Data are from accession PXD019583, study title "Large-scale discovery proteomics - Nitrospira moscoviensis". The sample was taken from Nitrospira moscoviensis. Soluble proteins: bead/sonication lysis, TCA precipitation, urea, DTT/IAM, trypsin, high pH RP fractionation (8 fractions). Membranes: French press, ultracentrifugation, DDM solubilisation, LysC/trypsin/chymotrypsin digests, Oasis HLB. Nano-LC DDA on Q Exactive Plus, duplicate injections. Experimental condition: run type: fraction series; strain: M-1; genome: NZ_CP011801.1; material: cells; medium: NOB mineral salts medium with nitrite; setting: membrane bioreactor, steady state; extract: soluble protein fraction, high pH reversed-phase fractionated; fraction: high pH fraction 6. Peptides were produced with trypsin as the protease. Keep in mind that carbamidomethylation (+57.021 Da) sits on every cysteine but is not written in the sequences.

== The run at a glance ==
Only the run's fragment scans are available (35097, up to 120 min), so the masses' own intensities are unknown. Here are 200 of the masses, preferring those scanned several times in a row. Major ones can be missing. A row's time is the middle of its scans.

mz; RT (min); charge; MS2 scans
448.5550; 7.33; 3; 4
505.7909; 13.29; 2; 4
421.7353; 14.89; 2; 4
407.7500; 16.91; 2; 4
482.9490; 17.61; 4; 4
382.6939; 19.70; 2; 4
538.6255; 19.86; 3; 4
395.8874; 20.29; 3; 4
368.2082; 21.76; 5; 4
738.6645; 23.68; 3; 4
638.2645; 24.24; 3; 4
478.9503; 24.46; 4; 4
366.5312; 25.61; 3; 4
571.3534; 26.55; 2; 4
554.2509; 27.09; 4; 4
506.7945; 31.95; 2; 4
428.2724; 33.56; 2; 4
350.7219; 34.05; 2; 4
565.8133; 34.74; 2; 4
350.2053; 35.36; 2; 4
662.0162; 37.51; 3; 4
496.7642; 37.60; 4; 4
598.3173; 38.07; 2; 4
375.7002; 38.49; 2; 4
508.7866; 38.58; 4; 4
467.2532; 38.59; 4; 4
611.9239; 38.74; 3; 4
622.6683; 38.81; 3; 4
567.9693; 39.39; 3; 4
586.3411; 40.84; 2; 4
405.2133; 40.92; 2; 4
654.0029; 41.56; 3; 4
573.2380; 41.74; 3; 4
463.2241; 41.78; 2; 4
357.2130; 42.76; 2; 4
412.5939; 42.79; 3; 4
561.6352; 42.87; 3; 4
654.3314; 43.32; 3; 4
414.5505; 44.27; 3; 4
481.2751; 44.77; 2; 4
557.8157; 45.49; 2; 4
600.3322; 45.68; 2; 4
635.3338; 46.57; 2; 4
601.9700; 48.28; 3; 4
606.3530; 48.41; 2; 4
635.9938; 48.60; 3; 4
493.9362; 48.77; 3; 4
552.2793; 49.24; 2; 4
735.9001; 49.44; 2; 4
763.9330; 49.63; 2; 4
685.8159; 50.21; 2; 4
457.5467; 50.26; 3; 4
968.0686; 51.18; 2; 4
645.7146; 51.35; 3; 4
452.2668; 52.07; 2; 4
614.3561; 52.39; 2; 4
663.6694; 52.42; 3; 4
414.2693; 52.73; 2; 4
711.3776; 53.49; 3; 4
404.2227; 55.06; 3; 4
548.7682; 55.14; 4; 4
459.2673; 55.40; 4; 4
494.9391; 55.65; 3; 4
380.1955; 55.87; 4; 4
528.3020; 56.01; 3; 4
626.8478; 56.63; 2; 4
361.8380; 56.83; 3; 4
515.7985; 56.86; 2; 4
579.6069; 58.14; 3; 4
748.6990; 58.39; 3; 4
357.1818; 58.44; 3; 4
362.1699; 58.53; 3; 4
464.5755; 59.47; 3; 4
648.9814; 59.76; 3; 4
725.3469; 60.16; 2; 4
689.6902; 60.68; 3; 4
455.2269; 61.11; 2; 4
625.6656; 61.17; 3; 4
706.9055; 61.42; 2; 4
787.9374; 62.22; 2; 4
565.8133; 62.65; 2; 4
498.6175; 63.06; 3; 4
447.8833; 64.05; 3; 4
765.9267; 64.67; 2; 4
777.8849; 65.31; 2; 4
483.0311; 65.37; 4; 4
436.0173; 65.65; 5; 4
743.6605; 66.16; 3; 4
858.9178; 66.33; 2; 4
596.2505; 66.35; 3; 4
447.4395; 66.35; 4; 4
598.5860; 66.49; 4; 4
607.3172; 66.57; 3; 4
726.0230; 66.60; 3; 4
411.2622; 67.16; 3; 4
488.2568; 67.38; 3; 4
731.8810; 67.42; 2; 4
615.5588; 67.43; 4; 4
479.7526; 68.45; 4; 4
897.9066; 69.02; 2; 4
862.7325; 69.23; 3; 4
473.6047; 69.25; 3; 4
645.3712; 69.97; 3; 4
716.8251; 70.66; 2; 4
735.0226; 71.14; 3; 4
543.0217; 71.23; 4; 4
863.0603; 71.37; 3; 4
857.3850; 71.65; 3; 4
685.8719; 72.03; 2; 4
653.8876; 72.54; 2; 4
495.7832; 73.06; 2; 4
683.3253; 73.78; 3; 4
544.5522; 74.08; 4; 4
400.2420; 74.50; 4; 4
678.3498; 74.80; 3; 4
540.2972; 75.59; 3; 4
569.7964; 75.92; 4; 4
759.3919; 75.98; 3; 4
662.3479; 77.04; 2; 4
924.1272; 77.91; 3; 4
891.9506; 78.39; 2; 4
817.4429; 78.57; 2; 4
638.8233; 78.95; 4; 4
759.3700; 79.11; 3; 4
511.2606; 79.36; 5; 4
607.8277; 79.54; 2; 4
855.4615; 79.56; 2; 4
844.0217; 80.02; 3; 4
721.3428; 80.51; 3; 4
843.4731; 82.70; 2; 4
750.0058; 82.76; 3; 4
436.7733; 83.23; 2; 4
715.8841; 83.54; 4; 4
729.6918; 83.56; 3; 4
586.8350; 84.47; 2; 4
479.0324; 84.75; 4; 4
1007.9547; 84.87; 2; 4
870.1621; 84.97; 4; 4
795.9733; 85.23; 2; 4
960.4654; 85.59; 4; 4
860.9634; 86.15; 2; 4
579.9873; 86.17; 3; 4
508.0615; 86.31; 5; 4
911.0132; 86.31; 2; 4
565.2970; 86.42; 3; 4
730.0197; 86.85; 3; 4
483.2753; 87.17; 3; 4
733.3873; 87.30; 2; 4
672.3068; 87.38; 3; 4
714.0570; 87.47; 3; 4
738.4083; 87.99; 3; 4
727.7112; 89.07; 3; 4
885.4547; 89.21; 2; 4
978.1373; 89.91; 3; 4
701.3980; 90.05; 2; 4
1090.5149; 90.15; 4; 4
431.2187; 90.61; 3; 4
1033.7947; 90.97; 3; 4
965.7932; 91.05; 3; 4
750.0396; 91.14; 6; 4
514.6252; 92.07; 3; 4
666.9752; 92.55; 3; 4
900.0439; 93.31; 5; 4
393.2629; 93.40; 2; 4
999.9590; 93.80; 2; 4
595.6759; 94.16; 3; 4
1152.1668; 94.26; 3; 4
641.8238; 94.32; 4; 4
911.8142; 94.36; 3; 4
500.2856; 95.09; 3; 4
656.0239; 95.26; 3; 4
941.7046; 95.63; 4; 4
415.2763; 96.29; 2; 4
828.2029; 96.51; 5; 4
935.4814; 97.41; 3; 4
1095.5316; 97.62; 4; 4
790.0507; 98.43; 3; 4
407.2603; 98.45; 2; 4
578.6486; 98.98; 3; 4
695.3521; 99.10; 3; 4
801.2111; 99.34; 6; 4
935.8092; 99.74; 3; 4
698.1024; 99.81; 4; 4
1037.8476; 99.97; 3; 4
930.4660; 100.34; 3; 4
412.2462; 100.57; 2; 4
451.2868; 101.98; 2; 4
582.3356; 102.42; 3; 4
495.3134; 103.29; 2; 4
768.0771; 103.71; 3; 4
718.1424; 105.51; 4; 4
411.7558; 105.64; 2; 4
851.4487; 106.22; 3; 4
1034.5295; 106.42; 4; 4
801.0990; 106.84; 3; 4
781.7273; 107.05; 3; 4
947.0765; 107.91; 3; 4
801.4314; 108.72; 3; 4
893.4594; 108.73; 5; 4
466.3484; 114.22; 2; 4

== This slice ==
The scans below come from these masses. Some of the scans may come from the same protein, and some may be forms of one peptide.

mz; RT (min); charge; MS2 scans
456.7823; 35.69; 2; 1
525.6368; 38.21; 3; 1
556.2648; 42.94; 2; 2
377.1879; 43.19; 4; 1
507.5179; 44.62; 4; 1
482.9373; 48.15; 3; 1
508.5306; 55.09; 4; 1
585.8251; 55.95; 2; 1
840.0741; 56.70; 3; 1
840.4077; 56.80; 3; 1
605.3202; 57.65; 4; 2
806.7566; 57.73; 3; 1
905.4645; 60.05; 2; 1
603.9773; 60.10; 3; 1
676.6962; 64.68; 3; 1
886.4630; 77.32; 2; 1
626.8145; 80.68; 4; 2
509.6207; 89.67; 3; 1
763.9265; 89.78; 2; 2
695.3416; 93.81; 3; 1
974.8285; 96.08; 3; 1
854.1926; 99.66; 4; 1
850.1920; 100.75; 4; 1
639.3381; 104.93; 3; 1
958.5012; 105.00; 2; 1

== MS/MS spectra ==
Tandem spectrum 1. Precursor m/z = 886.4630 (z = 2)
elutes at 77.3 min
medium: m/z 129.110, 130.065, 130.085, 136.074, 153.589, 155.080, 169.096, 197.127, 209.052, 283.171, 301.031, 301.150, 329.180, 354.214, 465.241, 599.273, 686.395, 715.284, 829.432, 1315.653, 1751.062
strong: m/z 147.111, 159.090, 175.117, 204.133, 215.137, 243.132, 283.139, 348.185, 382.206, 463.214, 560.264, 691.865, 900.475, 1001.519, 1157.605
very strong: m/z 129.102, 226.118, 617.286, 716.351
Peptide candidates:
* IEFPQGVTAIVGPN(deam)GSGK (prob. 0.98)
Fragment assignments:
mz,ion
129.102,y1-H2O
130.085,y1-NH3
147.111,y1
155.080,int. GP
204.133,y2
215.137,a2
226.118,int. PQ
243.132,b2
283.139,int. PQG
329.180,int. GVTA
348.185,y4
382.206,int. PQGV
463.214,y5
560.264,y6
599.273,y7-H2O
617.286,y7
691.865,y15++
716.351,y8
829.432,y9
900.475,y10
1001.519,y11
1157.605,y13

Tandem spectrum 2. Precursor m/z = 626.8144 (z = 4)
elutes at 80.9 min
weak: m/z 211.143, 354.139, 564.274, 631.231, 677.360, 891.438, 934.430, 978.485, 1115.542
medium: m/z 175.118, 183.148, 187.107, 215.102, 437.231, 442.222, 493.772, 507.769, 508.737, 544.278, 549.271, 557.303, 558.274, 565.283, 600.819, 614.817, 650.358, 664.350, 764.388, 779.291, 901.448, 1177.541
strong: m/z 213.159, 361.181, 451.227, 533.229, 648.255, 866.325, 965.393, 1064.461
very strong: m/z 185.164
Peptide candidates: none found

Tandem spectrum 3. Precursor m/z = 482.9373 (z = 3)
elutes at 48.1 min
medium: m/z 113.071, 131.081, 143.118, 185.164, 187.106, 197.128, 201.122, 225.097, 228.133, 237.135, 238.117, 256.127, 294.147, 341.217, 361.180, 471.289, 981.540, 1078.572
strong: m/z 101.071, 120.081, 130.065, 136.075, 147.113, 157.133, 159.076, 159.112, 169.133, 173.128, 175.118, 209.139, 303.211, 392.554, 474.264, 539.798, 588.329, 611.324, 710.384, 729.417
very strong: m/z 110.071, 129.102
Peptide candidates:
* TGLPPGTLVHIGER (prob. 0.99)
Fragment assignments:
mz,ion
110.071,H immonium
131.081,a2
159.076,b2
175.118,y1
238.117,int. PGT-H2O
256.127,int. PGT
361.180,y3
392.554,y11+++
474.264,y4
539.798,y10++
588.329,y11++
611.324,y5
710.384,y6
981.540,y9
1078.572,y10

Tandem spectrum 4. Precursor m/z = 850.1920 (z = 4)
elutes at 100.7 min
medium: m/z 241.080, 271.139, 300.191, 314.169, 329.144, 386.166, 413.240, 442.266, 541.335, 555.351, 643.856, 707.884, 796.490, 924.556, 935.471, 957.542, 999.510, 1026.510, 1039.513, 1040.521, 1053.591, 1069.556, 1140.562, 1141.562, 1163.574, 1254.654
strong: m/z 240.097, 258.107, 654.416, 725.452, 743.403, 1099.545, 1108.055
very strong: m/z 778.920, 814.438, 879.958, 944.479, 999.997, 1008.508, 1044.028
Peptide candidates:
* IKAELVAAQEQQAQEMAAAQTVEAALEELRR isolated at M+2 (prob. 0.98)
Fragment assignments:
mz,ion
240.097,int. QE-H2O
258.107,int. QE
271.139,int. AAQ
314.169,int. AEL
329.144,int. AQE
386.166,int. QEQ
413.240,int. AELV
442.266,b4
555.351,b5
643.856,y11++
654.416,b6
707.884,y12++
725.452,b7
743.403,y13++
778.920,y14++
796.490,b8
814.438,y15++
879.958,y16++
924.556,b9
935.471,y17-H2O++
944.479,y17++
957.542,y8
999.510,y18-H2O++
999.997,y18-NH3++
1008.508,y18++
1044.028,y19++
1053.591,b10
1069.556,y9-NH3
1099.545,y20-NH3++
1108.055,y20++
1163.574,y21-NH3++

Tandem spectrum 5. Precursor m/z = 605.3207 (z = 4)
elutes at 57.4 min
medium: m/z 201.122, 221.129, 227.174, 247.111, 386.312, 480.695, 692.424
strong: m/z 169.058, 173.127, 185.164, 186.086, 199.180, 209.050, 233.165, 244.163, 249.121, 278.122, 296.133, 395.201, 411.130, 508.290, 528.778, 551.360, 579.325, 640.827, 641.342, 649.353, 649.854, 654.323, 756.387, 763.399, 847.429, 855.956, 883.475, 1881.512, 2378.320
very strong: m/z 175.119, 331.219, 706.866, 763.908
Peptide candidates:
* GHTVIAQGQIDQILNASPQDRR isolated at M+1 (prob. 0.99)
Fragment assignments:
mz,ion
173.127,int. TV-CO
175.119,y1
186.086,int. QG
199.180,int. IL-CO
201.122,int. TV
227.174,int. IL
278.122,b3-H2O
296.133,b3
331.219,y2
395.201,b4
508.290,b5
528.778,y9++
579.325,b6
640.827,y11-NH3++
649.353,y11++
649.854,y11++ isotope
654.323,y5-NH3
706.866,y12++
763.399,y13++
763.908,y13++ isotope
847.429,y15-NH3++
855.956,y15++

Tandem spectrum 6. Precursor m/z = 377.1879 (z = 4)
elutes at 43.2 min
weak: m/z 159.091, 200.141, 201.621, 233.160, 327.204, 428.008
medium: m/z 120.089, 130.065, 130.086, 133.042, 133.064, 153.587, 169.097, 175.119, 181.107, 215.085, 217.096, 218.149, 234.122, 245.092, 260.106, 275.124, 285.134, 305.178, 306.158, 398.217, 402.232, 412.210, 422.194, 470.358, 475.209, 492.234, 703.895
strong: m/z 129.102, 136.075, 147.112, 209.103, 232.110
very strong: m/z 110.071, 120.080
Peptide candidates:
* CVYLFHHFPSAK (prob. 0.99)
Fragment assignments:
mz,ion
110.071,H immonium
120.080,F immonium
129.102,y1-H2O
130.086,y1-NH3
133.042,a1
136.075,Y immonium
147.112,y1
200.141,y2-H2O
201.621,y4++
218.149,y2
232.110,a2
260.106,b2
275.124,int. HH
285.134,int. FH
305.178,y3
398.217,int. LFH
402.232,y4
412.210,y7++
422.194,int. FHH

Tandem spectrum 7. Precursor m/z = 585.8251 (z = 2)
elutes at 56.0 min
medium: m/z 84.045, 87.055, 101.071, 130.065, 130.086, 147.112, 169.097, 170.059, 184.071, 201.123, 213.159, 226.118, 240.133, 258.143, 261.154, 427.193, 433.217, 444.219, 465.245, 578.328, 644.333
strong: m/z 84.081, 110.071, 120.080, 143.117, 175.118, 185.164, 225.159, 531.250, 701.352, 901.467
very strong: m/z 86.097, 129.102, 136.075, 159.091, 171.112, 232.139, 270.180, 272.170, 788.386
Peptide candidates:
* GLVLSGLSPDGR (prob. 0.99)
Fragment assignments:
mz,ion
86.097,L/I immonium
143.117,a2
171.112,b2
175.118,y1
185.164,int. LV-CO
201.123,int. LS
213.159,int. LV
232.139,y2
240.133,int. LSG-H2O
258.143,int. LSG
270.180,b3
427.193,y4-NH3
444.219,y4
531.250,y5
644.333,y6
701.352,y7
788.386,y8
901.467,y9

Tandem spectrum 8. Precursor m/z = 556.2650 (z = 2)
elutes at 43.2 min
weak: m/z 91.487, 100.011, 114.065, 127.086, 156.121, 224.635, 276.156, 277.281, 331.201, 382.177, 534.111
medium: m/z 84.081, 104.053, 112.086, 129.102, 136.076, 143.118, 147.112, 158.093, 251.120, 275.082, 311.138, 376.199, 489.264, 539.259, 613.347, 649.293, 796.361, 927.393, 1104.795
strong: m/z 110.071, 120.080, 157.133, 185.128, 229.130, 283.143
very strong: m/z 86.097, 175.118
Peptide candidates:
* IAMFCNVEK (prob. 0.99)
Fragment assignments:
mz,ion
84.081,K-NH3 immonium
86.097,L/I immonium
104.053,M immonium
120.080,F immonium
129.102,y1-H2O
147.112,y1
157.133,a2
185.128,b2
275.082,int. CN
276.156,y2
489.264,y4
649.293,y5
796.361,y6
927.393,y7

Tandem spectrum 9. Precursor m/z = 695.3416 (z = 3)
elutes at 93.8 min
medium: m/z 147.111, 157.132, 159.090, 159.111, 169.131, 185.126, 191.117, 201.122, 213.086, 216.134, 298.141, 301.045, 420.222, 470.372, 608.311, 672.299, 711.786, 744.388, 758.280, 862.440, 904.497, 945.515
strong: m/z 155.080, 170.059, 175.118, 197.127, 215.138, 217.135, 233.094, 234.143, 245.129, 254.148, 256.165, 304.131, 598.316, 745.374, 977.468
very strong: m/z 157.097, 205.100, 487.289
Peptide candidates:
* TMAIADSLFGVTMEEPGVSK isolated at M+1 (prob. 0.90)
Fragment assignments:
mz,ion
147.111,y1
155.080,int. PG
157.097,int. GV
157.132,int. AI-CO
185.126,int. AI
201.122,int. SL
205.100,a2
216.134,y2-H2O
233.094,b2
234.143,y2
254.148,int. PGV
256.165,int. AIA
304.131,b3
487.289,y5
598.316,y6-H2O
672.299,b7-H2O
745.374,y7
977.468,y9

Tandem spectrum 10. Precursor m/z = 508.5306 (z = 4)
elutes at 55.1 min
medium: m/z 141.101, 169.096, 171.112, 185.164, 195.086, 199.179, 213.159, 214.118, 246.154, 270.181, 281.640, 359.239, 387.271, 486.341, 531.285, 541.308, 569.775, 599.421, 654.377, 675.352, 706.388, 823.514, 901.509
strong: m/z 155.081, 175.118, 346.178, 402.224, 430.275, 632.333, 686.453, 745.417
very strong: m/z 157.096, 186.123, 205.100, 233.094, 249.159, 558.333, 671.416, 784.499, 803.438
Peptide candidates: not identified
Several fragments fit a peptide of similar m/z: TMLLQAIAR/2 at m/z 508.80, with y1 175.118, b2 233.094, y2 246.154, b3 346.178, y3 359.239, y4 430.275, y5 558.333, y6 671.416, y7 784.499

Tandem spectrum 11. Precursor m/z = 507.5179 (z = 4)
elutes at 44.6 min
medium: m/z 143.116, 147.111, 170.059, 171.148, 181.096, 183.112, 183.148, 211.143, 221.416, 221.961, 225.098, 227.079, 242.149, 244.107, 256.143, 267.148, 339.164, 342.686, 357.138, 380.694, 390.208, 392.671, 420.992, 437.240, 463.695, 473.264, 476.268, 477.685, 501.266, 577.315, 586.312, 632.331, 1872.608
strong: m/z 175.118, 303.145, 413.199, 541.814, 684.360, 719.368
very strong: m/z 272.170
Peptide candidates:
* HSLREHLAGLGHSIEQSR (prob. 0.99)
Fragment assignments:
mz,ion
175.118,y1
225.098,b2
242.149,int. LAG
380.694,b6++
390.208,y3
437.240,b7++
476.268,b4-H2O
501.266,b9++
577.315,b11-H2O++
586.312,b11++
632.331,y5
719.368,y6

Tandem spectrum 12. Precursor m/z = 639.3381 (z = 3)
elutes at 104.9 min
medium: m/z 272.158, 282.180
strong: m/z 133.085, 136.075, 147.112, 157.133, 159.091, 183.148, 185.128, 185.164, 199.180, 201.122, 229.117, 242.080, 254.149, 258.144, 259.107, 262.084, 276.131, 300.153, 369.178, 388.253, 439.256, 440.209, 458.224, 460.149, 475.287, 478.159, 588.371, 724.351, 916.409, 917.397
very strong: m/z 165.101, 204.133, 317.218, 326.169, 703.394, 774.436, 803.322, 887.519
Peptide candidates:
* TCSEPIDLILADLSALGK (prob. 0.99)
Fragment assignments:
mz,ion
147.112,y1
157.133,int. LA-CO
185.128,int. LA
201.122,int. LS
204.133,y2
229.117,int. ID
254.149,int. LSA-H2O
262.084,b2
272.158,int. LSA
300.153,int. LAD
317.218,y3
326.169,int. PID
388.253,y4
439.256,int. PIDL
460.149,b4-H2O
475.287,y5
478.159,b4
588.371,y6
703.394,y7
774.436,y8
803.322,b7
887.519,y9
916.409,b8

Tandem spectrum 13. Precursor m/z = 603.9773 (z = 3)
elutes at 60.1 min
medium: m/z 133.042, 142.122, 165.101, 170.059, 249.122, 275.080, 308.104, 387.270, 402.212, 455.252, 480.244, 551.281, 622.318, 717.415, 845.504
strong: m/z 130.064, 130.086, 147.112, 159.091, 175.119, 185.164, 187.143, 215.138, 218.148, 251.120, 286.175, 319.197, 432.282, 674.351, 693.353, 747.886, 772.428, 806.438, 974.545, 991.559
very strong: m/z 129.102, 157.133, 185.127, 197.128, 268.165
Compared with scan 8, this peptide measures about 698.39 Da heavier. The peaks in common include that scan's b2 and y1. Shifted by that mass: that scan's y2 to 974.545 (y9 here).
Peptide candidates:
* IAMFCNVEKDAVITAK (prob. 0.99)
Fragment assignments:
mz,ion
129.102,y1-H2O
130.086,y1-NH3
133.042,C(cam) immonium
147.112,y1
157.133,a2
185.127,b2
218.148,y2
268.165,int. ITA-H2O
286.175,int. ITA
319.197,y3
432.282,y4
674.351,y12++
717.415,y7
747.886,y13++
845.504,y8
974.545,y9

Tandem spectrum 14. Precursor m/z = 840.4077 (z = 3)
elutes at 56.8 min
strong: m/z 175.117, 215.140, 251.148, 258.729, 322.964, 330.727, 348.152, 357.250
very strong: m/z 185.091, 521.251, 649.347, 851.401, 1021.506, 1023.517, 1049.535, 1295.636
Peptide candidates:
* SPYPVIHLMSDQQAVSDKGGTMR isolated at M+2 (prob. 0.75)
* SPYPVIHLMSDQQ(deam)AVSDKGGTMR isolated at M+1 (prob. 0.05)
* SPYPVIHLMSDQ(deam)QAVSDKGGTMR isolated at M+1 (prob. 0.05)
Deamidation and a 13C precursor both add about 1 Da.
Fragment assignments for the leading candidate:
mz,ion
175.117,y1
185.091,b2
251.148,int. IH
348.152,b3
521.251,y5
649.347,y6
851.401,y8
1021.506,y10

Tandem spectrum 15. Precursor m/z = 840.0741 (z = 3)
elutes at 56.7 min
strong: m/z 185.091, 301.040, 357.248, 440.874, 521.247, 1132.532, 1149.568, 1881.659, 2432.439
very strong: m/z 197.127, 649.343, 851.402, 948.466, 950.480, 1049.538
Peptide candidates:
* SPYPVIHLMSDQQAVSDKGGTMR isolated at M+1 (prob. 0.85)
* another sequence or form (prob. 0.15)
Fragment assignments:
mz,ion
185.091,b2
197.127,int. PV
521.247,y5
649.343,y6
851.402,y8
950.480,y9
1132.532,y11-NH3
1149.568,y11

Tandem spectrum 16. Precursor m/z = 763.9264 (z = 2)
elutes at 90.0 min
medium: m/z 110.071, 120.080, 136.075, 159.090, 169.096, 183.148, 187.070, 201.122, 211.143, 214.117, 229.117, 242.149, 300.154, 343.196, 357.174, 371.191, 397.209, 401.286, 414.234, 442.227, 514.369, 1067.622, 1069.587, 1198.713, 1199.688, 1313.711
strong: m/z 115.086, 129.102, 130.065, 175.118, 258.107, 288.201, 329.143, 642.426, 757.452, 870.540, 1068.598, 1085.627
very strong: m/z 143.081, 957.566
Peptide candidates:
* AAADLQSLDQLILR (prob. 0.99)
Fragment assignments:
mz,ion
115.086,a2
143.081,b2
175.118,y1
187.070,int. AD
201.122,int. SL
214.117,b3
229.117,int. DL
242.149,int. LQ
258.107,int. AAD
288.201,y2
300.154,int. ADL
329.143,b4
357.174,int. DLQ
371.191,int. AADL
401.286,y3
414.234,a5
442.227,b5
514.369,y4
642.426,y5
757.452,y6
870.540,y7
957.566,y8
1067.622,y9-H2O
1068.598,y9-NH3
1085.627,y9
1198.713,y10

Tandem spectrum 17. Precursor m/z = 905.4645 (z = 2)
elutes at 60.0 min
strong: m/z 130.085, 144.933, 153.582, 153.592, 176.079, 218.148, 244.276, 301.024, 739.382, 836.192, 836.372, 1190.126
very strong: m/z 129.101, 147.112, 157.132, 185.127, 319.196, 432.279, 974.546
The same neutral mass as scan 13, at another charge and at about the same time. Shared peaks include scan 13's b2, y1, y2, y3, y4 and y9.
Peptide candidates:
* IAMFCNVEKDAVITAK (prob. 0.90)
Fragment assignments:
mz,ion
129.101,y1-H2O
130.085,y1-NH3
147.112,y1
157.132,a2
185.127,b2
218.148,y2
319.196,y3
432.279,y4
836.372,b7
974.546,y9

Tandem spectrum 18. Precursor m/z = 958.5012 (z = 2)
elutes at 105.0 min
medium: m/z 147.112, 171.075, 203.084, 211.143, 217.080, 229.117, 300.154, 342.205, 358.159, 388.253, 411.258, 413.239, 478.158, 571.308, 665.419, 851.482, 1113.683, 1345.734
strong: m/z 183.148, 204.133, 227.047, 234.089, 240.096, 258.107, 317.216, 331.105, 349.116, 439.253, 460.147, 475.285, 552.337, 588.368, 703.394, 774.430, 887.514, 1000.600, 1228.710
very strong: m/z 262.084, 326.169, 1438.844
Same neutral mass as scan 12, at another charge and at about the same time. The peaks in common include scan 12's y2, y3, y4, y5, y6, y7, y8 and y9.
Peptide candidates:
* TCSEPIDLILADLSALGK (prob. 0.99)
Fragment assignments:
mz,ion
147.112,y1
183.148,int. PI-CO
204.133,y2
211.143,int. PI
217.080,int. SE
229.117,int. ID
234.089,a2
262.084,b2
300.154,int. LAD
317.216,y3
326.169,int. PID
331.105,b3-H2O
349.116,b3
388.253,y4
413.239,int. ILAD
439.253,int. PIDL
460.147,b4-H2O
475.285,y5
478.158,b4
552.337,int. PIDLI
588.368,y6
665.419,int. PIDLIL
703.394,y7
774.430,y8
887.514,y9
1000.600,y10
1113.683,y11
1228.710,y12
1438.844,y14

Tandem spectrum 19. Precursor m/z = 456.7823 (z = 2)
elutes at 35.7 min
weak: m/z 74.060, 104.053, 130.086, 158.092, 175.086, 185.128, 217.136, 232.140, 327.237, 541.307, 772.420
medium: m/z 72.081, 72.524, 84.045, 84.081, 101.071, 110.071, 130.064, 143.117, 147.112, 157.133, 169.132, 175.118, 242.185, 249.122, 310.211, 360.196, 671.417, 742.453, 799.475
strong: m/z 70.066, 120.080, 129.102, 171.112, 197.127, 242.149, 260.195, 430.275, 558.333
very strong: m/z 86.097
Peptide candidates:
* LGALQGVVR (prob. 0.99)
Fragment assignments:
mz,ion
72.081,V immonium
84.045,Q-NH3 immonium
86.097,L/I immonium
101.071,Q immonium
143.117,a2
157.133,int. AL-CO
158.092,y1-NH3
171.112,b2
175.118,y1
185.128,int. AL
242.149,b3
430.275,y4
541.307,y5-NH3
558.333,y5
671.417,y6
742.453,y7
799.475,y8

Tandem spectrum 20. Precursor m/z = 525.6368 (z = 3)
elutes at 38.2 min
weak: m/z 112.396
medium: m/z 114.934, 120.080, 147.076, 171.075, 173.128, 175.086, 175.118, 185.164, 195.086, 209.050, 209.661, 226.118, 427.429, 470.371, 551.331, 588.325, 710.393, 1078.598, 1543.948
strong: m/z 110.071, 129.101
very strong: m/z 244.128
Against scan 3, the neutral mass is about 128.10 Da heavier. The peaks in common include scan 3's y1, y6 and y11++.
Peptide candidates:
* KTGLPPGTLVHIGER (prob. 0.90)
Fragment assignments:
mz,ion
110.071,H immonium
175.118,y1
588.325,y11++
710.393,y6
1078.598,y10

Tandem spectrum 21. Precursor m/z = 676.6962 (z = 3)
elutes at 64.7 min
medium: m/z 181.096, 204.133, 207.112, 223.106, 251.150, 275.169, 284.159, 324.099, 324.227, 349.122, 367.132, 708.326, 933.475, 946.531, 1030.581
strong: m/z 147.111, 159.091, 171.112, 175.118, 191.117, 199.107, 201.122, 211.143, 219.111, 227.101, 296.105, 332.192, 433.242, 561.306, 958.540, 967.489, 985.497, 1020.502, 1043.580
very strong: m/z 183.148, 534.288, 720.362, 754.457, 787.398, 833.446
Peptide candidates:
* KTTVMPEPTPILWTTGAGK (prob. 0.99)
Fragment assignments:
mz,ion
147.111,y1
159.091,W immonium
171.112,int. PT-CO
181.096,int. PT-H2O
183.148,int. PI-CO
199.107,int. PT
201.122,int. TV
204.133,y2
211.143,int. PI
227.101,int. PE
275.169,y3
324.227,int. PIL
332.192,y4
433.242,y5
534.288,y6
561.306,b5
720.362,y7
787.398,b7
833.446,y8
946.531,y9
967.489,b9-H2O
985.497,b9
1043.580,y10

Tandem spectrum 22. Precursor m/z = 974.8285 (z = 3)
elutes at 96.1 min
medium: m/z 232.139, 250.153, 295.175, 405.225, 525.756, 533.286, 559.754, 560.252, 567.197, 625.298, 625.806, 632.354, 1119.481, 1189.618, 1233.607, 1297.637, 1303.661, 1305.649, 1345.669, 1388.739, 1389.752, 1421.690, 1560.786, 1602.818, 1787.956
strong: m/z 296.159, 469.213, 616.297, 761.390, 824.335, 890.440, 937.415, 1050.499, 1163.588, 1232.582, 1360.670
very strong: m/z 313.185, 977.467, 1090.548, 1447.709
Peptide candidates:
* QAIPN(deam)GCHTGVLLISGNVLSEEVQMVR (prob. 0.90)
Fragment assignments:
mz,ion
295.175,b3-H2O
296.159,b3-NH3
313.185,b3
405.225,y3
533.286,y4
559.754,b11-H2O++
560.252,b11-NH3++
567.197,int. PN(deam)GCH
616.297,b12-H2O++
625.298,b12++
632.354,y5
761.390,y6
890.440,y7
977.467,y8
1090.548,y9
1119.481,b11-NH3
1189.618,y10
1232.582,b12-NH3
1303.661,y11
1305.649,y24++
1345.669,b13-NH3
1360.670,y12
1447.709,y13
1560.786,y14

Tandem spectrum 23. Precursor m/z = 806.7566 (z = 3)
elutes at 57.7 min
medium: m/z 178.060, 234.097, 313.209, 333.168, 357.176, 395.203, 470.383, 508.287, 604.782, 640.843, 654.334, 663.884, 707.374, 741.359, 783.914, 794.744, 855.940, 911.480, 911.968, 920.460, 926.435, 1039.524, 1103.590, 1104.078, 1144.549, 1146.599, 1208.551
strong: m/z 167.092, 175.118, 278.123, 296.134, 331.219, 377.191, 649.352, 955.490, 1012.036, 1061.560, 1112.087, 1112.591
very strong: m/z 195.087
Peptide candidates:
* GHTVIAQGQIDQILNASPQDRR isolated at M+1 (prob. 0.90)
Fragment assignments:
mz,ion
167.092,a2
175.118,y1
195.087,b2
278.123,b3-H2O
296.134,b3
313.209,y2-H2O
331.219,y2
357.176,int. QID
377.191,b4-H2O
395.203,b4
508.287,b5
640.843,y11-NH3++
649.352,y11++
654.334,y5-NH3
707.374,b7
741.359,y6-NH3
855.940,y15++
926.435,y8-NH3
955.490,y17++
1012.036,y18++
1039.524,y9-NH3
1061.560,y19++
1103.590,y20-NH3++
1112.087,y20++
1112.591,y20++ isotope

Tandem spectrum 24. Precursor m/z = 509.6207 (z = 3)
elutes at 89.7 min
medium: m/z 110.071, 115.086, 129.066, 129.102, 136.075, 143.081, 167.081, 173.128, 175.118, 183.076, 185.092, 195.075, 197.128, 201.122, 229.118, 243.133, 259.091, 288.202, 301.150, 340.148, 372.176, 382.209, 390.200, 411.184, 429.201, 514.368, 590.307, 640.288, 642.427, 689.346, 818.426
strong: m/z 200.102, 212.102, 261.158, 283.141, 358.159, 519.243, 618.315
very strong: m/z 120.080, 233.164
Same neutral mass as scan 16, at another charge and at about the same time. The peaks in common include scan 16's b2, y1, y2, y4 and y5.
Peptide candidates:
* AAADLQSLDQLILR (prob. 0.90)
Fragment assignments:
mz,ion
115.086,a2
143.081,b2
175.118,y1
288.202,y2
514.368,y4
640.288,b7-NH3
642.427,y5

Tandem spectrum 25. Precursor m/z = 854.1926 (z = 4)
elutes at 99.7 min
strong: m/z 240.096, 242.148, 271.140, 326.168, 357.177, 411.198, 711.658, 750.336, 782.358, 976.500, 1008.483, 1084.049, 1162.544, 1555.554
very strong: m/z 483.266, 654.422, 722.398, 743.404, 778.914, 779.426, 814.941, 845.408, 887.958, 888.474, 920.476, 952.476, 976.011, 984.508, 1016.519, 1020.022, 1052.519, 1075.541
Peptide candidates:
* IKAELVAAQEQQAQEM(ox)AAAQTVEAALEELRR isolated at M+2 (prob. 0.55)
* another sequence or form (prob. 0.45)
Fragment assignments:
mz,ion
242.148,int. VAA
271.140,int. AAQ
654.422,b6
743.404,y13++
778.914,y14++
887.958,y16++
920.476,y17-CH4SO++
952.476,y17++
984.508,y18-CH4SO++
1016.519,y18++

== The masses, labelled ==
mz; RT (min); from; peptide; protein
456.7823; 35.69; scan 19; LGALQGVVR; smc
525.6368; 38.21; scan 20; KTGLPPGTLVHIGER; corA
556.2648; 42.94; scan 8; IAMFCNVEK; pyrG
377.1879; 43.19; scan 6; CVYLFHHFPSAK; Putative SAM-dependent methyltransferase (A0A0K2GH06)
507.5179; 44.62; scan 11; HSLREHLAGLGHSIEQSR; smc
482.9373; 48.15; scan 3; TGLPPGTLVHIGER; corA
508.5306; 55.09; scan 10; unlabelled; -
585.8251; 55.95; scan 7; GLVLSGLSPDGR; pyrG
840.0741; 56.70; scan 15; SPYPVIHLMSDQQAVSDKGGTMR isolated at M+1; pyrG
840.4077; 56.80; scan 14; SPYPVIHLMSDQQAVSDKGGTMR isolated at M+2 (uncertain); pyrG
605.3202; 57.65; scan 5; GHTVIAQGQIDQILNASPQDRR isolated at M+1; smc
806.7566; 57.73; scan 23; GHTVIAQGQIDQILNASPQDRR isolated at M+1; smc
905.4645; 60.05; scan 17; IAMFCNVEKDAVITAK; pyrG
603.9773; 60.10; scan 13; IAMFCNVEKDAVITAK; pyrG
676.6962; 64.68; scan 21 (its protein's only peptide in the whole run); KTTVMPEPTPILWTTGAGK; LCCL domain-containing protein (A0A0K2GHQ8) (rests on one peptide)
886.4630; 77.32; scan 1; IEFPQGVTAIVGPN(deam)GSGK; smc
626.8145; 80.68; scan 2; unlabelled; -
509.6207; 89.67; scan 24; AAADLQSLDQLILR; smc
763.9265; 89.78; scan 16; AAADLQSLDQLILR; smc
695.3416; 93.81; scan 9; TMAIADSLFGVTMEEPGVSK isolated at M+1; smc
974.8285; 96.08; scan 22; QAIPN(deam)GCHTGVLLISGNVLSEEVQMVR; Response regulatory domain-containing protein (A0A0K2GH57)
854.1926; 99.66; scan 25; IKAELVAAQEQQAQEM(ox)AAAQTVEAALEELRR isolated at M+2 (uncertain); smc, if the peptide is right
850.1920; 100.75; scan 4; IKAELVAAQEQQAQEMAAAQTVEAALEELRR isolated at M+2; smc
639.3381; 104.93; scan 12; TCSEPIDLILADLSALGK; Response regulatory domain-containing protein (A0A0K2GH57)
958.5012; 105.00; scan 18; TCSEPIDLILADLSALGK; Response regulatory domain-containing protein (A0A0K2GH57)

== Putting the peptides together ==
- Scans 1, 4, 5, 9, 11, 16, 19, 23 and 24: 7 peptides of Chromosome partition protein Smc (smc, A0A0K2G869). These scans cover residues 19-36, 148-169, 479-492, 504-512, 865-882, 902-932 and 1197-1216 of its 1228 residues. Scan 25 may belong here too.
- Scans 3 and 20: 2 peptides of Magnesium transport protein CorA (corA, A0A0K2GKM9). These scans cover residues 10-24 of its 351 residues.
- Scans 7, 8, 13, 14, 15 and 17: 4 peptides of CTP synthase (pyrG, A0A0K2GFH0). These scans cover residues 223-238, 408-430 and 475-486 of its 533 residues.
- Scans 12, 18 and 22: 2 peptides of Response regulatory domain-containing protein (NITMOv2_3912, A0A0K2GH57). These scans cover residues 65-82 and 90-116 of its 152 residues.